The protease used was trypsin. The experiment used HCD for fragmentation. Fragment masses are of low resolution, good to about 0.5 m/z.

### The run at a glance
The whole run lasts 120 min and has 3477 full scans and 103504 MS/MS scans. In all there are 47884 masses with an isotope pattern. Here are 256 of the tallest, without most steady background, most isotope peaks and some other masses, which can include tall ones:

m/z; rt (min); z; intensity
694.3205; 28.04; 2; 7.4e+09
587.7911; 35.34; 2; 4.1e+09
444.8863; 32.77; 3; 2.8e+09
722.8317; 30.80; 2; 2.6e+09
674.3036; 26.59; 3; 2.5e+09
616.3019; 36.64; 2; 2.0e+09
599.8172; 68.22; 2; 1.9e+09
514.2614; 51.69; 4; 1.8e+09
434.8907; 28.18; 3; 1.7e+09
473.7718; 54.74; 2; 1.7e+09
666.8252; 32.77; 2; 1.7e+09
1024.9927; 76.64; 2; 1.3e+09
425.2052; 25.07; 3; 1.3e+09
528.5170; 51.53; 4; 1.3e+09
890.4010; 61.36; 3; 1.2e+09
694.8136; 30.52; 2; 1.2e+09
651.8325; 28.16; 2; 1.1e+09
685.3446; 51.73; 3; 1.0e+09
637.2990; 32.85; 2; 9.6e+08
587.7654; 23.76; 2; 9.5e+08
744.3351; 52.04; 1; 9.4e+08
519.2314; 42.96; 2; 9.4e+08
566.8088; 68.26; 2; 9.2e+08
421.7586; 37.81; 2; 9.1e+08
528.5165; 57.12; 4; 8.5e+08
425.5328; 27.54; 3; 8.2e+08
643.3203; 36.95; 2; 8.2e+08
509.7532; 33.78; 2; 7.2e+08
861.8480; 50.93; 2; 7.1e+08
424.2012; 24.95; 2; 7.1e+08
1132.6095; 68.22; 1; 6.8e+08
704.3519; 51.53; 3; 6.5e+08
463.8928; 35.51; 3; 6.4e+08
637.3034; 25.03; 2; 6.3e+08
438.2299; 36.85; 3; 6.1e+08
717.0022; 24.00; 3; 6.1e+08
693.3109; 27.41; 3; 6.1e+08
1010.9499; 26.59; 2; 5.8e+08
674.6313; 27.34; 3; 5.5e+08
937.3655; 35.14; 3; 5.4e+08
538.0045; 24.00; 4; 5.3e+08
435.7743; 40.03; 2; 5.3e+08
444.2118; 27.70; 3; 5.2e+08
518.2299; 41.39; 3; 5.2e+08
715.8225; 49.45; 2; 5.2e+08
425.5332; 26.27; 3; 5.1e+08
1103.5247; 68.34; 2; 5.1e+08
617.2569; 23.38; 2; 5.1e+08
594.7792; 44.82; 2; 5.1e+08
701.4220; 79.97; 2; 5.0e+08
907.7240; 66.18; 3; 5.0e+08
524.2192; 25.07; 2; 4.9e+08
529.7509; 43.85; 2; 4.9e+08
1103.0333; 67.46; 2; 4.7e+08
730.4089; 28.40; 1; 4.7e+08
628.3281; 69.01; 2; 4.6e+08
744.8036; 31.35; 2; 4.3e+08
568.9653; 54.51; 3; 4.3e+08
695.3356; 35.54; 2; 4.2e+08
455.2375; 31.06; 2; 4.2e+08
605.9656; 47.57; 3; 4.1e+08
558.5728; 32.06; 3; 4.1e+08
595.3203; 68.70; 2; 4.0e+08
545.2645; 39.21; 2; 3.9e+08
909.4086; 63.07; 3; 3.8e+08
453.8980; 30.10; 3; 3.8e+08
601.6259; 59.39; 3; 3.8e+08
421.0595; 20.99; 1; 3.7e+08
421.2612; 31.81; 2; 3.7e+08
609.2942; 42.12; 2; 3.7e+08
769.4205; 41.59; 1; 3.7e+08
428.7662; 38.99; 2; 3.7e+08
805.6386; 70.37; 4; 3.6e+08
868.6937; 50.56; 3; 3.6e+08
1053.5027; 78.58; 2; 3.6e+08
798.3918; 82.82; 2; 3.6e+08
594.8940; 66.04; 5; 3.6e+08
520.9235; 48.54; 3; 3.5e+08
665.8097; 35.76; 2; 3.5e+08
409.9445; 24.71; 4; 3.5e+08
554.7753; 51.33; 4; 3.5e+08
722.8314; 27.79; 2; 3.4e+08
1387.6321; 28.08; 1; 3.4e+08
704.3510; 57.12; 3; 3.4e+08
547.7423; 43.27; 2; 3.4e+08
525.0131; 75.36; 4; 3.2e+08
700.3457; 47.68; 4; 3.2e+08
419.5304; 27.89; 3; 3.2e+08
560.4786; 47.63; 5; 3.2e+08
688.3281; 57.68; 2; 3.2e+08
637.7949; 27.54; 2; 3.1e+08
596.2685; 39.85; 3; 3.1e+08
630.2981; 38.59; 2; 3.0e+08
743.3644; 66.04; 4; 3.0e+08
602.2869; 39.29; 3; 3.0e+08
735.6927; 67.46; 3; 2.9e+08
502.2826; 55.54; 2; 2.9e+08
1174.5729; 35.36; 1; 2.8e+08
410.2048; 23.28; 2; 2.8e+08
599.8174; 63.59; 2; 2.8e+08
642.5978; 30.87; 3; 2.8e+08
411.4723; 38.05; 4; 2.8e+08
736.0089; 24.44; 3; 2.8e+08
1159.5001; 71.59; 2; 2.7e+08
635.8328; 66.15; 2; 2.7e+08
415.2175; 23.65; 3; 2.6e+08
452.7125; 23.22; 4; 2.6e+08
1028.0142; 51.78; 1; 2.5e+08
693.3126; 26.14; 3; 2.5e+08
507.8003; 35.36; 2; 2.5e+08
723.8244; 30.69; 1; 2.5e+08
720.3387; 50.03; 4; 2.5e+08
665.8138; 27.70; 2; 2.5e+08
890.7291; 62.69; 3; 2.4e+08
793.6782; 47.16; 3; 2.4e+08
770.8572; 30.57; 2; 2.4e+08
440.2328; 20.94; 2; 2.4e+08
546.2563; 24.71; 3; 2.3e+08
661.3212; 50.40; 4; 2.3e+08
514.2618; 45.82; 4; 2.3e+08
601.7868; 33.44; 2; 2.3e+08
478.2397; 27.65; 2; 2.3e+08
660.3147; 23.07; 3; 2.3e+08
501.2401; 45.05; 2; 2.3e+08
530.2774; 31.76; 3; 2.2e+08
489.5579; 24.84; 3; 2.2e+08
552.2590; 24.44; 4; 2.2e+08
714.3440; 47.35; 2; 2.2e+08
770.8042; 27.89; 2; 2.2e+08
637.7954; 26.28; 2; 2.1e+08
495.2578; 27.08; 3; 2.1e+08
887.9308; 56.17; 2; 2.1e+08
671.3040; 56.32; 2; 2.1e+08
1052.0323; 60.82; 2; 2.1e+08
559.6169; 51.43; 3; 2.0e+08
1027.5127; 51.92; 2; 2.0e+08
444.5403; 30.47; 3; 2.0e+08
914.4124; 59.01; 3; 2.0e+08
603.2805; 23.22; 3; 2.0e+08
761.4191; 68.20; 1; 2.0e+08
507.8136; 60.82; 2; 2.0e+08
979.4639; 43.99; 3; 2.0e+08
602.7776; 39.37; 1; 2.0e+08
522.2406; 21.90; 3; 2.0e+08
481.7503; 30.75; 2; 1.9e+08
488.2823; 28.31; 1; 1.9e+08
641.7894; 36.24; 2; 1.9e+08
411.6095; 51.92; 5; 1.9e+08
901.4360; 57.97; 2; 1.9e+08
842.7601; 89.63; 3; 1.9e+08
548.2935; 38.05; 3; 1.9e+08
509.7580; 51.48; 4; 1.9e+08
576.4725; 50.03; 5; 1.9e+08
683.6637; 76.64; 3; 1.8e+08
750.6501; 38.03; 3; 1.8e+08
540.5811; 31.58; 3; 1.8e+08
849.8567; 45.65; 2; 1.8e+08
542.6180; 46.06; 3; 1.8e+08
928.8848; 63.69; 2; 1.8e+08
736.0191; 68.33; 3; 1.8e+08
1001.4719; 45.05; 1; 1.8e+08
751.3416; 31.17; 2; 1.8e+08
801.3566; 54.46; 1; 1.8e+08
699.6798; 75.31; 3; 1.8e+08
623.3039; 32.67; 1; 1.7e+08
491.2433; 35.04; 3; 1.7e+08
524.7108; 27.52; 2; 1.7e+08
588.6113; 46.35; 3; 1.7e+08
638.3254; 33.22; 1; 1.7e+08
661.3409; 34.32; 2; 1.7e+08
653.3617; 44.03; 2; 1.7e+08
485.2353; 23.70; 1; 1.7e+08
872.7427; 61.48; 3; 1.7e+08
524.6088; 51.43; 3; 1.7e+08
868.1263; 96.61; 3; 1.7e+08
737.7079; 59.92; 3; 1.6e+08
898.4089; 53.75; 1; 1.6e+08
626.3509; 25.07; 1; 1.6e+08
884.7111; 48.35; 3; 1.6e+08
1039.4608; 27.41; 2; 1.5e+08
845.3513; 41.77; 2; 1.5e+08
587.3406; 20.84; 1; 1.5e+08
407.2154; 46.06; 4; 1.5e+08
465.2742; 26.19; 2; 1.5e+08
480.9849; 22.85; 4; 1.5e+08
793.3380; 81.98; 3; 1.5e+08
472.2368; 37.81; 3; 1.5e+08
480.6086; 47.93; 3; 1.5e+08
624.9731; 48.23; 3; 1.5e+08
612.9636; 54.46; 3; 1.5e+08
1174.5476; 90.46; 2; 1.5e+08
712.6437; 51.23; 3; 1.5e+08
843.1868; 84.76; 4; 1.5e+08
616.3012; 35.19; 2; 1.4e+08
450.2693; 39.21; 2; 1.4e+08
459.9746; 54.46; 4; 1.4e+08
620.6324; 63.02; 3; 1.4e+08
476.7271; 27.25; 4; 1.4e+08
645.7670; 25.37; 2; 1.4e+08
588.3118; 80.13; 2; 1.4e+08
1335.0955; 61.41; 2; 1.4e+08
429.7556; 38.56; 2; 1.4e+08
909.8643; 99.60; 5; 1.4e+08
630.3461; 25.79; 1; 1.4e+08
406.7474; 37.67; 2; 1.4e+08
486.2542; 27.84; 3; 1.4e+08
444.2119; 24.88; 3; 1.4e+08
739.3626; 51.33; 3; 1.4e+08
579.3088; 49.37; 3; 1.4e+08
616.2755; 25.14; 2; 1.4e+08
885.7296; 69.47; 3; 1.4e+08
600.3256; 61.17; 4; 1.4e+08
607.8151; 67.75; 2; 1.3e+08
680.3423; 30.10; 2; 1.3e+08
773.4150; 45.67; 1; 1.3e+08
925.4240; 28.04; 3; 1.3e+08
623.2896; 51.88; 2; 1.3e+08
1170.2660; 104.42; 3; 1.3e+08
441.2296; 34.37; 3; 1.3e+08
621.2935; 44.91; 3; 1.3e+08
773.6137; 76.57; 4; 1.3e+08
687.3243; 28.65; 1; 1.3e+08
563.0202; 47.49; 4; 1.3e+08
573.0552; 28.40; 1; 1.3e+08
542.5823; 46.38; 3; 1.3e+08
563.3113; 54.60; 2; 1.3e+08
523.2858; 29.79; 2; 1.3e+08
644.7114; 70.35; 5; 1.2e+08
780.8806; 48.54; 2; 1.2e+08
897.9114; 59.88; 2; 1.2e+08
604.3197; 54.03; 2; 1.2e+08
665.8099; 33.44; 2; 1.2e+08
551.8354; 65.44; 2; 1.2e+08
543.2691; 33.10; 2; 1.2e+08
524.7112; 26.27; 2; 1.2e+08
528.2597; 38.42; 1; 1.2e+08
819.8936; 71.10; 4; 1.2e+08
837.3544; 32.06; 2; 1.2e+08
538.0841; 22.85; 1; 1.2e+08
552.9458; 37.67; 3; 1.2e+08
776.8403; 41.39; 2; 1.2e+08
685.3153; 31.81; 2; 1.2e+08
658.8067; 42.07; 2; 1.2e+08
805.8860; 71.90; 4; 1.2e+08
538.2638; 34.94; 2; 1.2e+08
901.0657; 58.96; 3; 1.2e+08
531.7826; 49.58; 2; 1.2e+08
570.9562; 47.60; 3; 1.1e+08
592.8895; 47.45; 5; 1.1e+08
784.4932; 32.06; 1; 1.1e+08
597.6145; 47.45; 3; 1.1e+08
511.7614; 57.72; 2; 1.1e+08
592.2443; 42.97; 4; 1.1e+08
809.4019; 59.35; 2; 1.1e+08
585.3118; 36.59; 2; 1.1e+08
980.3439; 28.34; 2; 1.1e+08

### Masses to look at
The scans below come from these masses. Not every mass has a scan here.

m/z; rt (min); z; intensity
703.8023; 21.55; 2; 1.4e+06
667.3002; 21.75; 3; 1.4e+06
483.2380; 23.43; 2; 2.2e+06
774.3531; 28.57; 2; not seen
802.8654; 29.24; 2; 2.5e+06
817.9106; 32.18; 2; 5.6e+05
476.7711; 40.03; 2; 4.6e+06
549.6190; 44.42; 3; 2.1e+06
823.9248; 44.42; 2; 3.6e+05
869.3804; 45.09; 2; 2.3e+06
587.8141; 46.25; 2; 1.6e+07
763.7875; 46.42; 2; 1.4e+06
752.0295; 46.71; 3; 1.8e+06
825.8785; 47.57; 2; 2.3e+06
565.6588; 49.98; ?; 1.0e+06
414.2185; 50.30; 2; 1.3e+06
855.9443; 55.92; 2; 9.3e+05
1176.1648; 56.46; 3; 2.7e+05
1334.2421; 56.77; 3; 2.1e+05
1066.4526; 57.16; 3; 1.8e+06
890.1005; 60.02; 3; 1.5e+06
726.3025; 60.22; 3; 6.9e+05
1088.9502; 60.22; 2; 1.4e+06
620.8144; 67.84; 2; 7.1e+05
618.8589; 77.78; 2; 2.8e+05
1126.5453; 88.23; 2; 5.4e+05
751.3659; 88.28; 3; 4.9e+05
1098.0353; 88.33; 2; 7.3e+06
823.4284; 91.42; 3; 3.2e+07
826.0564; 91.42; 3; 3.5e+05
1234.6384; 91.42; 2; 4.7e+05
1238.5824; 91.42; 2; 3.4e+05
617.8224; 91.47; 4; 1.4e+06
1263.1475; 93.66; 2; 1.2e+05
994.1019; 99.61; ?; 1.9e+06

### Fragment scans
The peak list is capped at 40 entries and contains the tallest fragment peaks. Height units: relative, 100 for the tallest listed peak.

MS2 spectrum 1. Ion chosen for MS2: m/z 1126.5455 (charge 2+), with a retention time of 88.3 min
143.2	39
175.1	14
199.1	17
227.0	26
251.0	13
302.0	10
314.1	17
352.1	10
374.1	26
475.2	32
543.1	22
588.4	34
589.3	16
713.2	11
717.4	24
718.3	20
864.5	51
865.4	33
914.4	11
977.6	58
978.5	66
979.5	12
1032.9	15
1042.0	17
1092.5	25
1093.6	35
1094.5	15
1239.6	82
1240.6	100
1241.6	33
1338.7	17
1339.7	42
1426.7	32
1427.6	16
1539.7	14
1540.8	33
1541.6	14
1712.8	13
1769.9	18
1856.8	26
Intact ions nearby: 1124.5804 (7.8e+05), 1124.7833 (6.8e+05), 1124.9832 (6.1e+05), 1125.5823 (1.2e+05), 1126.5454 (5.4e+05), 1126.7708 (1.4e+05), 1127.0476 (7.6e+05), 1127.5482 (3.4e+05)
Ions assigned:
175.1 y(1)
374.1 y(4)
475.2 y(5)
588.4 y(6)
717.4 y(7)
864.5 y(8)
977.6 y(9)
1092.5 y(10)
1239.6 y(11)
1338.7 y(12)
1539.7 y(14)
1042.0 y(20) 2+
713.2 b(7)
914.4 b(9)
143.2 a(1)
589.3 y(6) isotope
865.4 y(8) isotope
Call: (cam)-IPESGGDNSVFDIFELTGAAR
Chance of being right: 0.35
Alternative assignments: (cam)-LPESGGDNSVFDIFELTGAAR (prob. 0.35); IPE(cam)SGGDNSVFDIFELTGAAR (prob. 0.05)

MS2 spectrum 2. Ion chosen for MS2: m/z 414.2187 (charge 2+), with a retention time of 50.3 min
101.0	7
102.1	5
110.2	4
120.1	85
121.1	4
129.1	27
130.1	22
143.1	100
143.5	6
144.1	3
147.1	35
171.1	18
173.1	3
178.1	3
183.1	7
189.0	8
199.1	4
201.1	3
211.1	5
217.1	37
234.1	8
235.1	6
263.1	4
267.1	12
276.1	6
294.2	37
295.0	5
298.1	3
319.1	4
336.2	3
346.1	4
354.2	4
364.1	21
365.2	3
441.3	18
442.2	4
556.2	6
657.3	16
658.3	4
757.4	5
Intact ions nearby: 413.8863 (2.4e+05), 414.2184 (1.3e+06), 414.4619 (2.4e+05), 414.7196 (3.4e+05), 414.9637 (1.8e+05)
Ions assigned:
147.1 y(1)
294.2 y(2)
441.3 y(3)
556.2 y(4)
657.3 y(5)
171.1 b(2)
129.1 y(1)-H2O
276.1 y(2)-H2O
143.1 a(2)
120.1 F immonium
442.2 y(3) isotope
658.3 y(5) isotope
Call: AVTDFFK
Chance of being right: 0.90

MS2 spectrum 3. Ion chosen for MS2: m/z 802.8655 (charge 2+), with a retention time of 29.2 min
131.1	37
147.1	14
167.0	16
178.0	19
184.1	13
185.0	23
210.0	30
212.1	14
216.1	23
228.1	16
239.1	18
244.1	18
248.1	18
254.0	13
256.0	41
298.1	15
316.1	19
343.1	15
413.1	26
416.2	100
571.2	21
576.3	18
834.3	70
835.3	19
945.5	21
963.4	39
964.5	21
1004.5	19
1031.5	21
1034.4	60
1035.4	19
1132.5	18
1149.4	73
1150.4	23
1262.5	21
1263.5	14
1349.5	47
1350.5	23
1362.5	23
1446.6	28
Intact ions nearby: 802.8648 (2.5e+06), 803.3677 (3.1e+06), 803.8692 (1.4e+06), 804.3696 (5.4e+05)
Ions assigned:
147.1 y(1)
248.1 y(2)
416.2 y(4)
576.3 y(5)
834.3 y(8)
963.4 y(9)
1034.4 y(10)
1149.4 y(11)
1262.5 y(12)
1349.5 y(13)
1446.6 y(14)
256.0 b(2)
343.1 b(3)
571.2 b(5)
1132.5 y(11)-NH3
131.1 a(1)
228.1 a(2)
835.3 y(8) isotope
964.5 y(9) isotope
1035.4 y(10) isotope
1150.4 y(11) isotope
1263.5 y(12) isotope
1350.5 y(13) isotope
Call: (cam)-TPSLDAEGSNC(cam)PATK
Chance of being right: 0.55

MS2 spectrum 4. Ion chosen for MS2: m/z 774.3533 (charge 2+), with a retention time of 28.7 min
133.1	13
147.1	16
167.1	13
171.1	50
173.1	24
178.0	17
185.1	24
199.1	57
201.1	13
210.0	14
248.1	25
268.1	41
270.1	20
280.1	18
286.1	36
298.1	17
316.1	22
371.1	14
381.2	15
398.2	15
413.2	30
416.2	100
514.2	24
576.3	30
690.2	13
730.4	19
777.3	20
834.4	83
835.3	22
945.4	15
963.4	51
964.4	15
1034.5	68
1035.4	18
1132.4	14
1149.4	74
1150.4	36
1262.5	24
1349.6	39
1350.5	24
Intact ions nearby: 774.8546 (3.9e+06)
Ions assigned:
147.1 y(1)
248.1 y(2)
416.2 y(4)
576.3 y(5)
690.2 y(6)
777.3 y(7)
834.4 y(8)
963.4 y(9)
1034.5 y(10)
1149.4 y(11)
1262.5 y(12)
1349.6 y(13)
199.1 b(2)
286.1 b(3)
514.2 b(5)
1132.4 b(11)
398.2 y(4)-H2O
945.4 y(9)-H2O
268.1 b(3)-H2O
381.2 b(4)-H2O
171.1 a(2)
371.1 a(4)
835.3 y(8) isotope
964.4 y(9) isotope
1035.4 y(10) isotope
1150.4 y(11) isotope
1350.5 y(13) isotope
Call: TPSLDAEGSNC(cam)PATK
Chance of being right: 0.99

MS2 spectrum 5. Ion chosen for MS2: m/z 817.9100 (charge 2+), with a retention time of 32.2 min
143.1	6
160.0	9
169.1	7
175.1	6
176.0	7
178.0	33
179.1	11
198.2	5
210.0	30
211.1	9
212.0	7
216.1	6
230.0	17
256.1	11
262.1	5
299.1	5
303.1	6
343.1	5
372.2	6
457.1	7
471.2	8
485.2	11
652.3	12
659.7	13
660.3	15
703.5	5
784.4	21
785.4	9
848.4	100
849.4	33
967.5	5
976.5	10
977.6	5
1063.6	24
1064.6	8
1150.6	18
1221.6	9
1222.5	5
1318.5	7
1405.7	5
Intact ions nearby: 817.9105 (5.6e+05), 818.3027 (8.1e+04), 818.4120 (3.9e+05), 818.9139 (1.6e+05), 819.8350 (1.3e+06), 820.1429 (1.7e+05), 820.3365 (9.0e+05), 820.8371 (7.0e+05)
Ions assigned:
175.1 y(1)
652.3 y(5)
848.4 y(7)
976.5 y(8)
1063.6 y(9)
1150.6 y(10)
1221.6 y(11)
1318.5 y(12)
660.3 y(12) 2+
1405.7 y(13)
703.5 y(13) 2+
230.0 b(2)
485.2 b(5)
299.1 b(3)-H2O
457.1 a(5)
849.4 y(7) isotope
977.6 y(8) isotope
1064.6 y(9) isotope
1222.5 y(11) isotope
Call: (cam)-GDSPASSKPVSINYR
Chance of being right: 0.60
Alternative assignments: GD(cam)SPASSKPVSINYR (prob. 0.10)
Localization is not certain.

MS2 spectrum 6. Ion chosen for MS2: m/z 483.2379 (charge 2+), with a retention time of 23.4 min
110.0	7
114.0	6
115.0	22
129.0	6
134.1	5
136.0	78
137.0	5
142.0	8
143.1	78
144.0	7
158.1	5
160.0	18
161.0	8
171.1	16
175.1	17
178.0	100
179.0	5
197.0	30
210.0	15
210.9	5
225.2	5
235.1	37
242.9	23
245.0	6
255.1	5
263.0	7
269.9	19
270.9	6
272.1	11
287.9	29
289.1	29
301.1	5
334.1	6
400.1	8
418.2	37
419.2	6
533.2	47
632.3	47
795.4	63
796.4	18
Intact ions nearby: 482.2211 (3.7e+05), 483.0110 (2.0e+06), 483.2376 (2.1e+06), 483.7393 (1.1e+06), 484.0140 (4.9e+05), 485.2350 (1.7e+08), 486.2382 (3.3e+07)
Ions assigned:
175.1 y(1)
289.1 y(2)
418.2 y(3)
533.2 y(4)
632.3 y(5)
795.4 y(6)
171.1 b(2)
334.1 b(3)
158.1 y(1)-NH3
272.1 y(2)-NH3
400.1 y(3)-H2O
143.1 a(2)
136.0 Y immonium
419.2 y(3) isotope
796.4 y(6) isotope
Call: AVYVDENR
Chance of being right: 0.99

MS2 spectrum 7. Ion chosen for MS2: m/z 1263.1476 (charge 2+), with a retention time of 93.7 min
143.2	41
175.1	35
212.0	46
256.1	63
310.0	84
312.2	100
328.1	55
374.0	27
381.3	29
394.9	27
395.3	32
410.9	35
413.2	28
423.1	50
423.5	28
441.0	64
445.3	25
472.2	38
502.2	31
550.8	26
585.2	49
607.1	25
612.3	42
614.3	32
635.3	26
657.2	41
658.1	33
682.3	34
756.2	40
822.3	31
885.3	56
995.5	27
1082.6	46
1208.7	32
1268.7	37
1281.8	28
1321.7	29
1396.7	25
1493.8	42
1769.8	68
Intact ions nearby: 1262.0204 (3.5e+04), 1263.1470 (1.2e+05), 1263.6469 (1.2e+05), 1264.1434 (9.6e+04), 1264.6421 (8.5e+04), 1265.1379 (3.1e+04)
Ions assigned:
175.1 y(1)
312.2 y(2)
1208.7 y(10)
1321.7 y(11)
1493.8 y(13)
1769.8 y(15)
657.2 b(5)
756.2 b(6)
381.3 b(3)-H2O
143.2 a(1)
256.1 a(2)
885.3 y(15) 2+ or b(7)-H2O
Call: (cam)-ILDEEVFEGDIQQLLLVSDHR
Chance of being right: 0.25
Alternative assignments: ILD(cam)EEVFEGDIQQLLLVSDHR (prob. 0.05)
Localization is not certain.

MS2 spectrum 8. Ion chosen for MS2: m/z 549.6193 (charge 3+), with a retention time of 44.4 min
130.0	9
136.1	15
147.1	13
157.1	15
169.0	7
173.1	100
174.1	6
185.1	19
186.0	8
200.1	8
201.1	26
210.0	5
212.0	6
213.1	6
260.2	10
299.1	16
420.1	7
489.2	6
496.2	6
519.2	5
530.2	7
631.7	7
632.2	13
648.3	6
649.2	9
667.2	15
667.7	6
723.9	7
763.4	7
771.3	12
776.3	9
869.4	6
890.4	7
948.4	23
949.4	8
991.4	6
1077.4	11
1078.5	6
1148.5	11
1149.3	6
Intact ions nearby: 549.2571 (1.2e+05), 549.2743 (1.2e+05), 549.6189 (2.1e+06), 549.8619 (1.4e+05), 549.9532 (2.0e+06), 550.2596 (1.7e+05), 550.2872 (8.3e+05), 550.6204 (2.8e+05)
Ions assigned:
147.1 y(1)
420.1 y(3)
519.2 y(4)
648.3 y(5)
776.3 y(6)
948.4 y(8)
1077.4 y(9)
1148.5 y(10)
632.2 y(11) 2+
667.2 y(12) 2+
723.9 y(13) 2+
201.1 b(2)
130.0 y(1)-NH3
530.2 y(9)-H2O 2+
771.3 y(14)-H2O 2+
173.1 a(2)
260.2 y(2) or y(4) 2+
949.4 y(8) isotope
1078.5 y(9) isotope
1149.3 y(10) isotope
Call: SLLANAEGDKEVC(cam)IK
Chance of being right: 0.99

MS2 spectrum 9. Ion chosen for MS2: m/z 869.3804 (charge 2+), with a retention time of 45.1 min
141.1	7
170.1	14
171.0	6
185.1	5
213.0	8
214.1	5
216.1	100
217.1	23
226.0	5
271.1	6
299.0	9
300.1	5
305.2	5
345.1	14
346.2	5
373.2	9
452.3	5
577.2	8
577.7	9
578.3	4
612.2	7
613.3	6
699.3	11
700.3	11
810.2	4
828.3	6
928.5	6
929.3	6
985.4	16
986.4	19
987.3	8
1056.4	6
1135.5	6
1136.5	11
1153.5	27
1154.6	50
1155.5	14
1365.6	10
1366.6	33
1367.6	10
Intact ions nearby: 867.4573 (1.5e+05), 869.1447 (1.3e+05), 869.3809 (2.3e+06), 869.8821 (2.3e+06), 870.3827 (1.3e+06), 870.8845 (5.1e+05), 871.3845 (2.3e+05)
Ions assigned:
305.2 y(3)
612.2 y(5)
699.3 y(6)
928.5 y(8)
985.4 y(9)
1056.4 y(10)
1153.5 y(11)
577.7 y(11) 2+
1365.6 y(13)
373.2 b(2)
1135.5 y(11)-H2O
1136.5 y(11)-NH3
216.1 a(1)
345.1 a(2)
Call: (cam)-WEPDPAGTQSC(cam)FGTK
Chance of being right: 0.65
Alternative assignments: WE(cam)PDPAGTQSC(cam)FGTK (prob. 0.05)
Localization is not certain.

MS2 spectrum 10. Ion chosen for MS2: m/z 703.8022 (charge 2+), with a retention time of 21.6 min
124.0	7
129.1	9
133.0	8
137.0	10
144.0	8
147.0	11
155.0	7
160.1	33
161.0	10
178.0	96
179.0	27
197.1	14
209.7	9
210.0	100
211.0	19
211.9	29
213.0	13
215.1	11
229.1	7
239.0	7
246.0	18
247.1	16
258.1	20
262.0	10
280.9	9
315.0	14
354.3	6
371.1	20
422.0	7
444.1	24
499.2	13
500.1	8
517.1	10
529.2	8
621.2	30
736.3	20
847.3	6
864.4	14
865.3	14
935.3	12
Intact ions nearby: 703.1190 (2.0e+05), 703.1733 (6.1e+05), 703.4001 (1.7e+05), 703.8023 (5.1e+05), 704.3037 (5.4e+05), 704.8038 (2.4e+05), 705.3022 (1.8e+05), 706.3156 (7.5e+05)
Ions assigned:
262.0 y(2)
422.0 y(3)
621.2 y(5)
736.3 y(6)
864.4 y(7)
935.3 y(8)
847.3 y(7)-NH3
215.1 a(2)
444.1 a(4)
Call: ELDNAQDAQC(cam)SR
Chance of being right: 0.90

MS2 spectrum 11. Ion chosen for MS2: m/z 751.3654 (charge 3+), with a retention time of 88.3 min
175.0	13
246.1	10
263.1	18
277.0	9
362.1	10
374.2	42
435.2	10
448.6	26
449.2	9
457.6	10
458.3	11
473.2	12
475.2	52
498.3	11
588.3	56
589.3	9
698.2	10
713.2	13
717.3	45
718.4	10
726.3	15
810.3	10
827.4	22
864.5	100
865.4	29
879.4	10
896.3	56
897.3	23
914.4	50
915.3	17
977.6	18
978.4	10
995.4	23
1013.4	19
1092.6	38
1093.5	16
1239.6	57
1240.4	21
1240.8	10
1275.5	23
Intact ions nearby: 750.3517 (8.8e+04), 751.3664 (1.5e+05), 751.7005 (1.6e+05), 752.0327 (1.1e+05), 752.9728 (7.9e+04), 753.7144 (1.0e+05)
Ions assigned:
175.0 y(1)
246.1 y(2)
374.2 y(4)
475.2 y(5)
588.3 y(6)
717.3 y(7)
864.5 y(8)
977.6 y(9)
1092.6 y(10)
1239.6 y(11)
827.4 b(8)
914.4 b(9)
1013.4 b(10)
1275.5 b(12)
458.3 y(5)-NH3
810.3 b(8)-NH3
896.3 b(9)-H2O
498.3 b(10)-H2O 2+
713.2 b(7) or y(13) 2+
589.3 y(6) isotope
718.4 y(7) isotope
865.4 y(8) isotope
897.3 b(9)-H2O isotope
915.3 b(9) isotope
978.4 y(9) isotope
1093.5 y(10) isotope
1240.4 y(11) isotope
Call: IPE(cam)SGGDNSVFDIFELTGAAR
Chance of being right: 0.20
Alternative assignments: IPESGGD(cam)NSVFDIFELTGAAR (prob. 0.20); (cam)-IPESGGDNSVFDIFELTGAAR (prob. 0.05); (cam)-LPESGGDNSVFDIFELTGAAR (prob. 0.05)

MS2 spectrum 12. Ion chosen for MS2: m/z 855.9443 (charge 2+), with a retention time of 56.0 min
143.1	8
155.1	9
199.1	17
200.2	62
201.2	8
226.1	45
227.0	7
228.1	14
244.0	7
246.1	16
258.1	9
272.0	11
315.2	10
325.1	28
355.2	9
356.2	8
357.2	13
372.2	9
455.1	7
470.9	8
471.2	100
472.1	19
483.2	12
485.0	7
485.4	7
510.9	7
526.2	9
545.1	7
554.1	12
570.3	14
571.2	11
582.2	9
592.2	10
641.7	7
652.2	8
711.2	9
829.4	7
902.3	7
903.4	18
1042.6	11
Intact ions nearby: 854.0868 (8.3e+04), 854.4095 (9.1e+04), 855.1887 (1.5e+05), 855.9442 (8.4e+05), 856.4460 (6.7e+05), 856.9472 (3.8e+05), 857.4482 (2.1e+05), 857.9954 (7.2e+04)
Ions assigned:
246.1 y(2)
471.2 y(4)
570.3 y(5)
228.1 b(2)
357.2 b(3)
485.0 b(4)
1042.6 b(8)
582.2 b(5)-NH3
711.2 b(6)-NH3
200.2 a(2)
472.1 y(4) isotope
Call: (cam)-GIEQNEQWVVPQVK
Chance of being right: 0.70

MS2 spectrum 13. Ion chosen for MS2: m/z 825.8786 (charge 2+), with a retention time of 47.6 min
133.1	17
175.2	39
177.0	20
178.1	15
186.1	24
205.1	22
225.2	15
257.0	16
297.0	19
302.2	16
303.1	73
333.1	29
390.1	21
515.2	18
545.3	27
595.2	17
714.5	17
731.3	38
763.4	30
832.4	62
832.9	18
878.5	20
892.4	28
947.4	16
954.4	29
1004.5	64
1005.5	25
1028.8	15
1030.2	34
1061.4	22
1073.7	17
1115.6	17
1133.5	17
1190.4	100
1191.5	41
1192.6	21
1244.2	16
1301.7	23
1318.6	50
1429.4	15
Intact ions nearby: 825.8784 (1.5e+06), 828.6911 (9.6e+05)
Ions assigned:
175.2 y(1)
545.3 y(4)
731.3 y(5)
832.4 y(6)
947.4 y(7)
1004.5 y(8)
1133.5 y(9)
1190.4 y(10)
1318.6 y(11)
205.1 b(2)
333.1 b(3)
1115.6 y(9)-H2O
177.0 a(2)
1005.5 y(8) isotope
1191.5 y(10) isotope
Call: FGQQGEGDTWEQLR
Chance of being right: 0.99

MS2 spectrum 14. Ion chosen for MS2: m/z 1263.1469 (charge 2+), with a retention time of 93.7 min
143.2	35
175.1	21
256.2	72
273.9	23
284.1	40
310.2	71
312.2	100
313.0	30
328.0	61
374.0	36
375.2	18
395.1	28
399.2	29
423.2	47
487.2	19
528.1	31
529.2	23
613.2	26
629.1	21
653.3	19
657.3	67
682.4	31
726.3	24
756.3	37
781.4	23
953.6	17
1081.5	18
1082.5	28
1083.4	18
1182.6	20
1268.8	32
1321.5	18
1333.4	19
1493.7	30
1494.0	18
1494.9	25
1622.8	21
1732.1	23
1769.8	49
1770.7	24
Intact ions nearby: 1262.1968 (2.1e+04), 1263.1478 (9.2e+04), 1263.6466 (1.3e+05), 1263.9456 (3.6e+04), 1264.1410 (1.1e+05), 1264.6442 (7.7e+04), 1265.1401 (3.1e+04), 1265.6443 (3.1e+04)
Ions assigned:
175.1 y(1)
312.2 y(2)
613.2 y(5)
726.3 y(6)
1321.5 y(11)
1493.7 y(13)
1622.8 y(14)
1769.8 y(15)
284.1 b(2)
399.2 b(3)
528.1 b(4)
657.3 b(5)
756.3 b(6)
143.2 a(1)
256.2 a(2)
629.1 a(5)
1770.7 y(15) isotope
Call: (cam)-ILDEEVFEGDIQQLLLVSDHR
Chance of being right: 0.70

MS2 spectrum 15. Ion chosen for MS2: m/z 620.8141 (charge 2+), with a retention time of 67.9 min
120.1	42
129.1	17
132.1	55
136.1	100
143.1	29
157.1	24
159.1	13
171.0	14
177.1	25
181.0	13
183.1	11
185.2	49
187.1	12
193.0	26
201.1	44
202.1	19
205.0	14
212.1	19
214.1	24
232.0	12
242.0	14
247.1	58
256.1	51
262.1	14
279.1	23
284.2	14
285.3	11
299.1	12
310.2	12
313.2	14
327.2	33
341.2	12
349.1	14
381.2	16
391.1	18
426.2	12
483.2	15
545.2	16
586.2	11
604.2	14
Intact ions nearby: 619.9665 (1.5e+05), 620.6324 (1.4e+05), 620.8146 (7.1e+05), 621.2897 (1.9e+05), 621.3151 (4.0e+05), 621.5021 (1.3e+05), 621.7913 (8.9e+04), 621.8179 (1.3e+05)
Ions assigned:
132.1 y(1)
247.1 y(2)
185.2 b(2)
256.1 b(3)
327.2 b(4)
426.2 b(5)
157.1 a(2)
120.1 F immonium
136.1 Y immonium
Call: LAAAVSNFGYDL
Chance of being right: 0.99

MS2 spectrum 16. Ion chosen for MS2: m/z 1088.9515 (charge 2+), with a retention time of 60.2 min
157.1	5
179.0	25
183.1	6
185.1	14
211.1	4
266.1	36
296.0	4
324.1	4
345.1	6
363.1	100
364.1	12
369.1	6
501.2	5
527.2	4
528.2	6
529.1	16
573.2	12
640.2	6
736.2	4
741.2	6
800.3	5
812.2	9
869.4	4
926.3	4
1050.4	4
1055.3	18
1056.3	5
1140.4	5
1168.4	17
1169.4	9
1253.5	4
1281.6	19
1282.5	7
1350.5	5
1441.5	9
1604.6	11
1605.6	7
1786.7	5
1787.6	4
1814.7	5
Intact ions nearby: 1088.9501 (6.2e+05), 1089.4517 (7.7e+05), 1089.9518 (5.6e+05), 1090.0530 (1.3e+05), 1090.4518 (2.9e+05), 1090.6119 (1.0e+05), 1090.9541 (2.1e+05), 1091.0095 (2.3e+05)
Ions assigned:
179.0 y(1)
266.1 y(2)
363.1 y(3)
573.2 y(5)
736.2 y(6)
369.1 b(3)
529.1 b(4)
741.2 b(6)
812.2 b(7)
869.4 b(8)
926.3 b(9)
1055.3 b(10)
528.2 b(10) 2+
1168.4 b(11)
1281.6 b(12)
1441.5 b(13)
1604.6 b(14)
1814.7 b(16)
345.1 y(3)-H2O
501.2 a(4)
1140.4 a(11)
1253.5 a(12)
1786.7 a(16)
364.1 y(3) isotope
1056.3 b(10) isotope
1169.4 b(11) isotope
1282.5 b(12) isotope
1605.6 b(14) isotope
Call: AC(cam)HC(cam)PDAGGELIC(cam)YPLPSC(cam)
Chance of being right: 0.99

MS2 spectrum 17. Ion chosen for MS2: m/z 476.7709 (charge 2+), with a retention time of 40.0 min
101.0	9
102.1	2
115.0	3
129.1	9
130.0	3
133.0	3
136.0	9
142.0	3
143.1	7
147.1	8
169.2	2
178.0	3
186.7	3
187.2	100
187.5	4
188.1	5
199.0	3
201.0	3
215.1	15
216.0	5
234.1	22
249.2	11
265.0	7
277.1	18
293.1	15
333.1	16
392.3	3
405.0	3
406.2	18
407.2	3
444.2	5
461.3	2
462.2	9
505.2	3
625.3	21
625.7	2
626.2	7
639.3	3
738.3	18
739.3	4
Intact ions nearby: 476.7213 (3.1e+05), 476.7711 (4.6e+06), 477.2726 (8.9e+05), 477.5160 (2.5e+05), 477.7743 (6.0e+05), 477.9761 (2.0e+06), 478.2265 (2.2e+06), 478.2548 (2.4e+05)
Ions assigned:
147.1 y(1)
234.1 y(2)
333.1 y(3)
462.2 y(4)
625.3 y(5)
738.3 y(6)
215.1 b(2)
129.1 y(1)-H2O
444.2 y(4)-H2O
187.2 a(2)
136.0 Y immonium
739.3 y(6) isotope
Call: TLIYEVSK
Chance of being right: 0.99

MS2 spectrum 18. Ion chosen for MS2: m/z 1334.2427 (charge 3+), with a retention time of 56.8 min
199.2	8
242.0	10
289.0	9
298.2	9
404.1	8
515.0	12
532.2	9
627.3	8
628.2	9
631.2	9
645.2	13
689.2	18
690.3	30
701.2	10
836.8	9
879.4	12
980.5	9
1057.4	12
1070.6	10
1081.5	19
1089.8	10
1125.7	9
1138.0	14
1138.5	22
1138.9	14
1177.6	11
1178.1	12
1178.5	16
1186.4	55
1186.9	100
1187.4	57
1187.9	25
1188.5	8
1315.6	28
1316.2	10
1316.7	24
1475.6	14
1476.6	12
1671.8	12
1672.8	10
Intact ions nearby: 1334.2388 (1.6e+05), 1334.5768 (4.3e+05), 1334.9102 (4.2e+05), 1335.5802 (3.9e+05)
Ions assigned:
879.4 y(9)
980.5 y(10)
1081.5 y(11)
1315.6 y(13)
1475.6 y(14)
1671.8 y(16)
1089.8 y(20) 2+
1138.0 y(21) 2+
1186.9 y(22) 2+
242.0 b(2)
645.2 b(5)
690.3 y(6)-H2O
1177.6 y(22)-H2O 2+
627.3 b(5)-H2O
628.2 b(5)-NH3
1476.6 y(14) isotope
1672.8 y(16) isotope
Call: IQC(cam)QDVLEC(cam)ADPVTPPGEC(cam)C(cam)PVC(cam)PHTTGGGNTNFGR
Chance of being right: 0.90

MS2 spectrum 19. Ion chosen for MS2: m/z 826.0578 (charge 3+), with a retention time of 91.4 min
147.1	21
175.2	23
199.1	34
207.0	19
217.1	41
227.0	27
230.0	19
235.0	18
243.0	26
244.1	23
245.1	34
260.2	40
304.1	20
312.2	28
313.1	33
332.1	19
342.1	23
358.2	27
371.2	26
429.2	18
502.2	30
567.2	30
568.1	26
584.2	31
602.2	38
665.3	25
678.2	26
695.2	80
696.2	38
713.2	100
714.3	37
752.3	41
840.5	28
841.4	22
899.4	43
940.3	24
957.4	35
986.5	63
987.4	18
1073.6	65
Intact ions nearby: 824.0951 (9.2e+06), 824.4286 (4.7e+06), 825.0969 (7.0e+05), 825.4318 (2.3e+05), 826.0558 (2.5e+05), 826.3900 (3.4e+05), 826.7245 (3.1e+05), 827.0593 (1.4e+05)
Ions assigned:
147.1 y(1)
260.2 y(2)
502.2 y(4)
665.3 y(5)
752.3 y(6)
899.4 y(7)
986.5 y(8)
1073.6 y(9)
227.0 b(2)
713.2 b(6)
957.4 b(8)
371.2 y(3)-H2O
567.2 b(5)-H2O
695.2 b(6)-H2O
940.3 b(8)-NH3
199.1 a(2)
696.2 b(6)-H2O isotope
714.3 b(6) isotope
987.4 y(8) isotope
Call: EPEDNQPFLADFSSFSYLELK
Chance of being right: 0.99

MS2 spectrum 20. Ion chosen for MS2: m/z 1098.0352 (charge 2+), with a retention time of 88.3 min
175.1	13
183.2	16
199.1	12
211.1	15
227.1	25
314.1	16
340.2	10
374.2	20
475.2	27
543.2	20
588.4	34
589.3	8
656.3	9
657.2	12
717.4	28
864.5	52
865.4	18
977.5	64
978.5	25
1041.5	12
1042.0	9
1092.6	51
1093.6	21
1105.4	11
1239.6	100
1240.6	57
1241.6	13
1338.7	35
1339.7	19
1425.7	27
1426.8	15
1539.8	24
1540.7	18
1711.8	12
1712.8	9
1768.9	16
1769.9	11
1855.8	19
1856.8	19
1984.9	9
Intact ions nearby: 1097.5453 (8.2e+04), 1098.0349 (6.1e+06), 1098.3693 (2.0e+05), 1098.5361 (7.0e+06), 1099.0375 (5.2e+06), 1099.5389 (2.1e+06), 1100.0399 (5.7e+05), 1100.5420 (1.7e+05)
Ions assigned:
175.1 y(1)
374.2 y(4)
475.2 y(5)
588.4 y(6)
717.4 y(7)
864.5 y(8)
977.5 y(9)
1092.6 y(10)
1239.6 y(11)
1338.7 y(12)
1425.7 y(13)
1539.8 y(14)
1711.8 y(16)
1768.9 y(17)
1855.8 y(18)
1984.9 y(19)
1041.5 y(20) 2+
211.1 b(2)
340.2 b(3)
656.3 b(7)
183.2 a(2)
589.3 y(6) isotope
865.4 y(8) isotope
978.5 y(9) isotope
1093.6 y(10) isotope
1240.6 y(11) isotope
1339.7 y(12) isotope
1426.8 y(13) isotope
1540.7 y(14) isotope
1712.8 y(16) isotope
1769.9 y(17) isotope
1856.8 y(18) isotope
Call: IPESGGDNSVFDIFELTGAAR
Chance of being right: 0.50
Alternative assignments: LPESGGDNSVFDIFELTGAAR (prob. 0.50)
The I/L forms fit the peaks equally well.

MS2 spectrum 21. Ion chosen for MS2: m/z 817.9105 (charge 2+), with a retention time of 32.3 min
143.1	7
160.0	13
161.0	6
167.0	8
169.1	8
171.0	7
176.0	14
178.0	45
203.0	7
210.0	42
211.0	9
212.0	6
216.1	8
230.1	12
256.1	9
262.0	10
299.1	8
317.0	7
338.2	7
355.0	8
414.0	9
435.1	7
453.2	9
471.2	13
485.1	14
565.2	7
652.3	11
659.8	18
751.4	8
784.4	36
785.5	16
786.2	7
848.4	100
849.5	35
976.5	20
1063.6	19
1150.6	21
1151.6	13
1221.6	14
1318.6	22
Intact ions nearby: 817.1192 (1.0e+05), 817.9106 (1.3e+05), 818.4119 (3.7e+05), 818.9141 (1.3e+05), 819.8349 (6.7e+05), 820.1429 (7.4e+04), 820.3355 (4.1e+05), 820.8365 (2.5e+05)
Ions assigned:
338.2 y(2)
565.2 y(4)
652.3 y(5)
751.4 y(6)
848.4 y(7)
976.5 y(8)
1063.6 y(9)
1150.6 y(10)
1221.6 y(11)
1318.6 y(12)
659.8 y(12) 2+
230.1 b(2)
317.0 b(3)
414.0 b(4)
485.1 b(5)
435.1 y(3)-NH3
299.1 b(3)-H2O
849.5 y(7) isotope
1151.6 y(10) isotope
Call: (cam)-GDSPASSKPVSINYR
Chance of being right: 0.70
Alternative assignments: GD(cam)SPASSKPVSINYR (prob. 0.05)
Localization is not certain.

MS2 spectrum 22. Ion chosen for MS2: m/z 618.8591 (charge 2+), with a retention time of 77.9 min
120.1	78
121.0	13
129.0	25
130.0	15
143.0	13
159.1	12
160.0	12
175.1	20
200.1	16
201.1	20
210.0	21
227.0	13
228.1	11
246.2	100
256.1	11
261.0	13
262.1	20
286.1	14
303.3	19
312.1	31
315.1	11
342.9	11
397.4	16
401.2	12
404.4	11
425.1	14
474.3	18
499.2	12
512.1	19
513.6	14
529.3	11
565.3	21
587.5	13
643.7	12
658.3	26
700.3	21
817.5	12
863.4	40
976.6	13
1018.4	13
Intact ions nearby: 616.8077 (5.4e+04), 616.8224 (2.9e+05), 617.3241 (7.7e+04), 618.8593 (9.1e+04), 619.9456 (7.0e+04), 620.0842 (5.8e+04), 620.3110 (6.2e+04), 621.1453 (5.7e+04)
Ions assigned:
175.1 y(1)
303.3 y(2)
700.3 y(7)
863.4 y(8)
976.6 y(9)
261.0 b(2)
286.1 y(2)-NH3
Call: FLLYGLLGGQR
Chance of being right: 0.99

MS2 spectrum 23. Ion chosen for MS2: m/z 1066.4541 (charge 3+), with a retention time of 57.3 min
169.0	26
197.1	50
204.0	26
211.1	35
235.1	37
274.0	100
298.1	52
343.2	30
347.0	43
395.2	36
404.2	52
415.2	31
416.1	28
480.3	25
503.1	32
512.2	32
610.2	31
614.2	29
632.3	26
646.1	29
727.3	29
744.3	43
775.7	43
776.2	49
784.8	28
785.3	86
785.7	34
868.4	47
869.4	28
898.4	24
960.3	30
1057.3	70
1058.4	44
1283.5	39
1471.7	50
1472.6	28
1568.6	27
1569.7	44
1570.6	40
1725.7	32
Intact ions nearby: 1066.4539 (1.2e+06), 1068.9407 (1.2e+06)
Relative to scan 18, the neutral mass is about 803.37 Da lighter. Shifted by that mass, divided by the ion's charge: scan 18's y(13) to 512.2 (y(5) here), y(16) to 868.4 (y(8) here), y(22) 2+ to 785.3 (y(14) 2+ here).
Ions assigned:
415.2 y(4)
512.2 y(5)
868.4 y(8)
1471.7 y(13)
1568.6 y(14)
785.3 y(14) 2+
744.3 b(6)
727.3 b(6)-NH3
869.4 y(8) isotope
1472.6 y(13) isotope
Call: IQC(cam)QDVLEC(cam)ADPVTPPGEC(cam)C(cam)PVC(cam)PHTTG
Chance of being right: 0.60

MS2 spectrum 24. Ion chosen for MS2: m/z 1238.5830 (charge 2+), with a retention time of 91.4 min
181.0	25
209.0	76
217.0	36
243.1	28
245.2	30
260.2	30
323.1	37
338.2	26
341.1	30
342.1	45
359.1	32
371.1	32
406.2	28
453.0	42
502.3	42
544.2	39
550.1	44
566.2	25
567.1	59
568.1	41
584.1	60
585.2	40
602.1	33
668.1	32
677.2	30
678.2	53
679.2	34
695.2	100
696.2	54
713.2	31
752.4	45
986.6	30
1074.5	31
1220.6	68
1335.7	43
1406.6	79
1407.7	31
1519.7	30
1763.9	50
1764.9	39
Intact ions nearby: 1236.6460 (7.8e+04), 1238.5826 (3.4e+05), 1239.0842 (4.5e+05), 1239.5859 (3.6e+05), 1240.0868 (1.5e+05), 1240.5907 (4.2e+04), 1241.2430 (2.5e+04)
The same neutral mass as scan 19, at another charge and at about the same time. The peaks in common include scan 19's b(6), y(2), y(4), y(6) and y(8).
Ions assigned:
260.2 y(2)
502.3 y(4)
752.4 y(6)
986.6 y(8)
1220.6 y(10)
1335.7 y(11)
1406.6 y(12)
1519.7 y(13)
1763.9 y(15)
713.2 b(6)
243.1 y(2)-NH3
209.0 b(2)-H2O
338.2 b(3)-H2O
567.1 b(5)-H2O
695.2 b(6)-H2O
696.2 b(6)-H2O isotope
1407.7 y(12) isotope
1764.9 y(15) isotope
Call: EPEDNQPFLADFSSFSYLELK
Chance of being right: 0.99

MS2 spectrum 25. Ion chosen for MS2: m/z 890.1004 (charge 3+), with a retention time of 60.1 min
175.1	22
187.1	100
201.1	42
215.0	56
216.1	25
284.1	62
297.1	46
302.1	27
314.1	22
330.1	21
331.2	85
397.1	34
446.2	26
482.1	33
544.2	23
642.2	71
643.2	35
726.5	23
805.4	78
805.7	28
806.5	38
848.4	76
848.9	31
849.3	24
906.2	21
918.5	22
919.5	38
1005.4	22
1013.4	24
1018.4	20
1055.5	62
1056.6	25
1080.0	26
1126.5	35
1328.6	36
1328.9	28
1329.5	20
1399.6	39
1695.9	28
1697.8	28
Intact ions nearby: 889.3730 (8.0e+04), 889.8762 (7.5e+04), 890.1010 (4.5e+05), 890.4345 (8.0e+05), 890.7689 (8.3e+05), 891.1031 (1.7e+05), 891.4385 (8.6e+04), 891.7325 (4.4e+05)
Ions assigned:
175.1 y(1)
331.2 y(3)
446.2 y(4)
642.2 y(6)
805.4 y(7)
918.5 y(8)
1055.5 y(9)
1126.5 y(10)
1328.6 y(12)
1399.6 y(13)
1695.9 y(16)
848.4 y(16) 2+
906.2 y(17) 2+
1013.4 y(19) 2+
215.0 b(2)
302.1 b(3)
544.2 b(5)
314.1 y(3)-NH3
284.1 b(3)-H2O
397.1 b(4)-H2O
187.1 a(2)
1056.6 y(9) isotope
Call: DVSLEVSQDPAQASDAHIYPVDVGR
Chance of being right: 0.99

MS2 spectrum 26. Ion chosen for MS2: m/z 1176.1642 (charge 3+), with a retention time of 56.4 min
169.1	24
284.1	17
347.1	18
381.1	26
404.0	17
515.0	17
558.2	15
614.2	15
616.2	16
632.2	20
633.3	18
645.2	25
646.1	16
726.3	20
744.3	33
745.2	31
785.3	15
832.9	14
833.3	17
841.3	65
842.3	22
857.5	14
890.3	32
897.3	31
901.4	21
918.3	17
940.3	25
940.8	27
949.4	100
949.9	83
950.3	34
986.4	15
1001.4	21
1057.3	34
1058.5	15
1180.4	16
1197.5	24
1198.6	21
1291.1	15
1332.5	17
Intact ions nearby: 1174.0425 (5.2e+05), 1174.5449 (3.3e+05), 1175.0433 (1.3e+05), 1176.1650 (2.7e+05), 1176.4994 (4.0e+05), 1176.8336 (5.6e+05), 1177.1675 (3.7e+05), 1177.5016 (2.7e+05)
Against scan 18, the neutral mass is about 474.24 Da lighter. Shared peaks include that scan's b(5). Shifted by that mass, divided by the ion's charge: that scan's y(13) to 841.3 (y(9) here), y(14) to 1001.4 (y(10) here), y(16) to 1197.5 (y(12) here), y(22) 2+ to 949.4 (y(18) 2+ here).
Ions assigned:
841.3 y(9)
1001.4 y(10)
1197.5 y(12)
949.4 y(18) 2+
645.2 b(5)
857.5 b(7)
986.4 b(8)
1332.5 b(11)
1180.4 y(12)-NH3
726.3 b(6)-H2O or y(8)-H2O
744.3 y(8) or b(6)
842.3 y(9) isotope
1198.6 y(12) isotope
Call: IQC(cam)QDVLEC(cam)ADPVTPPGEC(cam)C(cam)PVC(cam)PHTTGGGNT
Chance of being right: 0.90

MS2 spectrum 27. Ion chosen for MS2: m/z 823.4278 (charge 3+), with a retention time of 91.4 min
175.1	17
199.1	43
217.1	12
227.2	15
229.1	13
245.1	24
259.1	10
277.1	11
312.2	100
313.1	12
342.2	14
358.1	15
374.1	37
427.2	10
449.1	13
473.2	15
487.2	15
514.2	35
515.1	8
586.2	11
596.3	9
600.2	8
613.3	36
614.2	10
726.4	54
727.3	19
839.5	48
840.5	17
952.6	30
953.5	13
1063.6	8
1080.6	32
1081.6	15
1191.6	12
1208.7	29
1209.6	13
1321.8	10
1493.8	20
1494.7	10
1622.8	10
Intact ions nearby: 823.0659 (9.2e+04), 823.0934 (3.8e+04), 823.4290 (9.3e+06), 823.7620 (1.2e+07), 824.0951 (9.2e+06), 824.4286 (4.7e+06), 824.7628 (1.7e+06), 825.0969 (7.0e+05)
Ions assigned:
175.1 y(1)
312.2 y(2)
427.2 y(3)
514.2 y(4)
613.3 y(5)
726.4 y(6)
839.5 y(7)
952.6 y(8)
1080.6 y(9)
1208.7 y(10)
1321.8 y(11)
1493.8 y(13)
1622.8 y(14)
227.2 b(2)
342.2 b(3)
600.2 b(5)
1063.6 y(9)-NH3
1191.6 y(10)-NH3
199.1 a(2)
515.1 y(4) isotope
614.2 y(5) isotope
727.3 y(6) isotope
840.5 y(7) isotope
953.5 y(8) isotope
1081.6 y(9) isotope
1209.6 y(10) isotope
1494.7 y(13) isotope
Call: ILDEEVFEGDIQQLLLVSDHR
Chance of being right: 0.99

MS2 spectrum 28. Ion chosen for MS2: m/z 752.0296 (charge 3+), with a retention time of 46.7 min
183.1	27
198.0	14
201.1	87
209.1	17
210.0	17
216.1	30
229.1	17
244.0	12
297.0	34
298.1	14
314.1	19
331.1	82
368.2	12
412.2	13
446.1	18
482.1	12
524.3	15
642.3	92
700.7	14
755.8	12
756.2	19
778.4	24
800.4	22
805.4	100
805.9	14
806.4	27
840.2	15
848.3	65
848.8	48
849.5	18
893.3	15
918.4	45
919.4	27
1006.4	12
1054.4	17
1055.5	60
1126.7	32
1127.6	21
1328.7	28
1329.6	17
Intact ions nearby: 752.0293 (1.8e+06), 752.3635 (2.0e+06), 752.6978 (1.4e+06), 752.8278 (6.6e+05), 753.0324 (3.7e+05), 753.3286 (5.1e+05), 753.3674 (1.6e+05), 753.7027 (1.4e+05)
Compared with scan 25, the neutral mass is about 414.21 Da lighter. The peaks in common include that scan's y(4), y(6), y(7), y(8), y(9), y(10), y(12) and y(16) 2+.
Ions assigned:
331.1 y(3)
446.1 y(4)
642.3 y(6)
805.4 y(7)
918.4 y(8)
1055.5 y(9)
1126.7 y(10)
1328.7 y(12)
700.7 y(13) 2+
848.3 y(16) 2+
229.1 b(2)
314.1 y(3)-NH3
201.1 a(2)
755.8 y(14)-NH3 2+ or y(14)-H2O 2+
1054.4 y(20)-NH3 2+ or y(20)-H2O 2+
919.4 y(8) isotope
1127.6 y(10) isotope
1329.6 y(12) isotope
Call: EVSQDPAQASDAHIYPVDVGR
Chance of being right: 0.99

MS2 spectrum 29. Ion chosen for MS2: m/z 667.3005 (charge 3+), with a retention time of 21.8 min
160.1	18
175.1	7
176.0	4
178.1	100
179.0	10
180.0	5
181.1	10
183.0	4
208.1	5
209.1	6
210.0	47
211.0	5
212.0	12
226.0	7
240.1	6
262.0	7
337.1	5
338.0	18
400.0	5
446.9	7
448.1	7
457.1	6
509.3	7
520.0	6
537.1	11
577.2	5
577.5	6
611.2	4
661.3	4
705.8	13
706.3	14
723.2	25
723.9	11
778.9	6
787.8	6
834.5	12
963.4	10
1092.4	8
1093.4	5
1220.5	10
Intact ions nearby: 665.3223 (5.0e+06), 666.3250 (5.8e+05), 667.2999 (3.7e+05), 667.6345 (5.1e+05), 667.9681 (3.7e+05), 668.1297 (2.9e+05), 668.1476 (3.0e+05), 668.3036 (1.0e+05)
Ions assigned:
175.1 y(1)
577.2 y(5)
706.3 y(6)
834.5 y(7)
963.4 y(8)
1092.4 y(9)
1220.5 y(10)
611.2 y(10) 2+
723.2 y(12) 2+
787.8 y(13) 2+
226.0 b(2)
178.1 b(3) 2+
778.9 y(13)-H2O 2+
208.1 b(2)-H2O
209.1 b(2)-NH3
337.1 b(3)-H2O
338.0 b(3)-NH3
537.1 b(5)-H2O
661.3 precursor-H2O 3+
1093.4 y(9) isotope
Call: QPEAEPQQEEKEEASDR
Chance of being right: 0.99

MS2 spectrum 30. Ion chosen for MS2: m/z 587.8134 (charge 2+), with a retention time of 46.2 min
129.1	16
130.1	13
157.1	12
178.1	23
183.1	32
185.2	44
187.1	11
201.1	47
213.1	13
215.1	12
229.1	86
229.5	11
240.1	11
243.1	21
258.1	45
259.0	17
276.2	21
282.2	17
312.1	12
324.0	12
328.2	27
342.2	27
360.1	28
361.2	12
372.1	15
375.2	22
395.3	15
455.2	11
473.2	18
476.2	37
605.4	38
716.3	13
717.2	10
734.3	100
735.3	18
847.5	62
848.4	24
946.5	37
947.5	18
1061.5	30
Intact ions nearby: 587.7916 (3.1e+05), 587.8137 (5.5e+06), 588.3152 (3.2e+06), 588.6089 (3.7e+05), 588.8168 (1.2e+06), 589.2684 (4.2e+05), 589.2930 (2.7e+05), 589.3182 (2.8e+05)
Ions assigned:
276.2 y(2)
375.2 y(3)
476.2 y(4)
605.4 y(5)
734.3 y(6)
847.5 y(7)
946.5 y(8)
1061.5 y(9)
229.1 b(2)
328.2 b(3)
129.1 y(1)-H2O
258.1 y(2)-H2O
716.3 y(6)-H2O
201.1 a(2)
735.3 y(6) isotope
848.4 y(7) isotope
947.5 y(8) isotope
Call: LDVIEETVEK
Chance of being right: 0.99

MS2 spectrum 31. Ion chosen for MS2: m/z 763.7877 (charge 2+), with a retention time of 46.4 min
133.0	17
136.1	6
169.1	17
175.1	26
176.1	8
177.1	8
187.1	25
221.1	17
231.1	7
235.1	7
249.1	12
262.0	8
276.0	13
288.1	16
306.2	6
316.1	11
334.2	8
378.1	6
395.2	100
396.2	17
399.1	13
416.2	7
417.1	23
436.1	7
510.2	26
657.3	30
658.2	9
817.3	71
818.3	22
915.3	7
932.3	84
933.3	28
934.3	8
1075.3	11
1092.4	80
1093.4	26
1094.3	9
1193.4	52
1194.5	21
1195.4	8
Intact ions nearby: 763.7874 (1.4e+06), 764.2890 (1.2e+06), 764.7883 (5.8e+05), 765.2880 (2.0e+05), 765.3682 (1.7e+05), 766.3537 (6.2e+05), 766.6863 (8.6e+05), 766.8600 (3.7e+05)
Ions assigned:
175.1 y(1)
395.2 y(3)
510.2 y(4)
657.3 y(5)
817.3 y(6)
932.3 y(7)
1092.4 y(8)
1193.4 y(9)
187.1 b(2)
334.2 b(3)
378.1 y(3)-NH3
915.3 y(7)-NH3
1075.3 y(8)-NH3
169.1 b(2)-H2O
316.1 b(3)-H2O
417.1 b(4)-H2O
306.2 a(3)
136.1 Y immonium
396.2 y(3) isotope
658.2 y(5) isotope
818.3 y(6) isotope
933.3 y(7) isotope
1093.4 y(8) isotope
1194.5 y(9) isotope
Call: EGFTC(cam)DC(cam)FDGYR
Chance of being right: 0.99

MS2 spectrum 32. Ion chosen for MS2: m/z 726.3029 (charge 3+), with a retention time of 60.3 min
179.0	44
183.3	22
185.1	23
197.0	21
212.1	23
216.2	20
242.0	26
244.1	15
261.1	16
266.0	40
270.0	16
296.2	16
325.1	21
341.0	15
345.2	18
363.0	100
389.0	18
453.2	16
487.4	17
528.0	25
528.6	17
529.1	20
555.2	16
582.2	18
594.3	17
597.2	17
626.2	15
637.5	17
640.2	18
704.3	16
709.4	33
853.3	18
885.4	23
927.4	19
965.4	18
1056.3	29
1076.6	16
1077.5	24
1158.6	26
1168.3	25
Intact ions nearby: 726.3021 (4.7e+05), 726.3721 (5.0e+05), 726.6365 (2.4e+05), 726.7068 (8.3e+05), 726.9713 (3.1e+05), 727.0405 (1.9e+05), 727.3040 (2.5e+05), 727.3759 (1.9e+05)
The same neutral mass as scan 16, in a different charge state and at about the same time. Shared peaks include scan 16's b(10) 2+, b(11), y(1), y(2) and y(3).
Ions assigned:
179.0 y(1)
266.0 y(2)
363.0 y(3)
185.1 b(3) 2+
626.2 b(5)
528.0 b(10) 2+
1168.3 b(11)
555.2 y(5)-H2O
Call: AC(cam)HC(cam)PDAGGELIC(cam)YPLPSC(cam)
Chance of being right: 0.90

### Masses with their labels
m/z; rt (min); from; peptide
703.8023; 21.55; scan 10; ELDNAQDAQC(cam)SR
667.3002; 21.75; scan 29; QPEAEPQQEEKEEASDR
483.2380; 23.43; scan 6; AVYVDENR
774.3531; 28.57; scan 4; TPSLDAEGSNC(cam)PATK
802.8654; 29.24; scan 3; (cam)-TPSLDAEGSNC(cam)PATK (uncertain)
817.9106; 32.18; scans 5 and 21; (cam)-GDSPASSKPVSINYR (uncertain)
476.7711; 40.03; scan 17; TLIYEVSK
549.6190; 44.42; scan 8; SLLANAEGDKEVC(cam)IK
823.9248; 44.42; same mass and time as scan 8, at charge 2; SLLANAEGDKEVC(cam)IK
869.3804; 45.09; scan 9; (cam)-WEPDPAGTQSC(cam)FGTK (uncertain)
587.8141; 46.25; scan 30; LDVIEETVEK
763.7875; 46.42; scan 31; EGFTC(cam)DC(cam)FDGYR
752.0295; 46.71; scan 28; EVSQDPAQASDAHIYPVDVGR
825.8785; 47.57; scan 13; FGQQGEGDTWEQLR
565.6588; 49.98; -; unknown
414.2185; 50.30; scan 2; AVTDFFK
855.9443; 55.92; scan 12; (cam)-GIEQNEQWVVPQVK (uncertain)
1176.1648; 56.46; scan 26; IQC(cam)QDVLEC(cam)ADPVTPPGEC(cam)C(cam)PVC(cam)PHTTGGGNT
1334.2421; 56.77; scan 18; IQC(cam)QDVLEC(cam)ADPVTPPGEC(cam)C(cam)PVC(cam)PHTTGGGNTNFGR
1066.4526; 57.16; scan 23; IQC(cam)QDVLEC(cam)ADPVTPPGEC(cam)C(cam)PVC(cam)PHTTG (uncertain)
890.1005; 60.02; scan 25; DVSLEVSQDPAQASDAHIYPVDVGR
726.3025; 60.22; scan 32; AC(cam)HC(cam)PDAGGELIC(cam)YPLPSC(cam)
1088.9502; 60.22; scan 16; AC(cam)HC(cam)PDAGGELIC(cam)YPLPSC(cam)
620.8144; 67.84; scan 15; LAAAVSNFGYDL
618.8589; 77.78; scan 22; FLLYGLLGGQR
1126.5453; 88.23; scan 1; (cam)-IPESGGDNSVFDIFELTGAAR (only a guess)
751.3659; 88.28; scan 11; IPE(cam)SGGDNSVFDIFELTGAAR (only a guess)
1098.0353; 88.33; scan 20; IPESGGDNSVFDIFELTGAAR (I or L uncertain)
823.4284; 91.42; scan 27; ILDEEVFEGDIQQLLLVSDHR
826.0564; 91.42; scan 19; EPEDNQPFLADFSSFSYLELK
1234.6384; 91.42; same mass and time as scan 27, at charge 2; ILDEEVFEGDIQQLLLVSDHR
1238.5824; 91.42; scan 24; EPEDNQPFLADFSSFSYLELK
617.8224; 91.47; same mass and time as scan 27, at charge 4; ILDEEVFEGDIQQLLLVSDHR
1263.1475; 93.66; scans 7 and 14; (cam)-ILDEEVFEGDIQQLLLVSDHR (uncertain)
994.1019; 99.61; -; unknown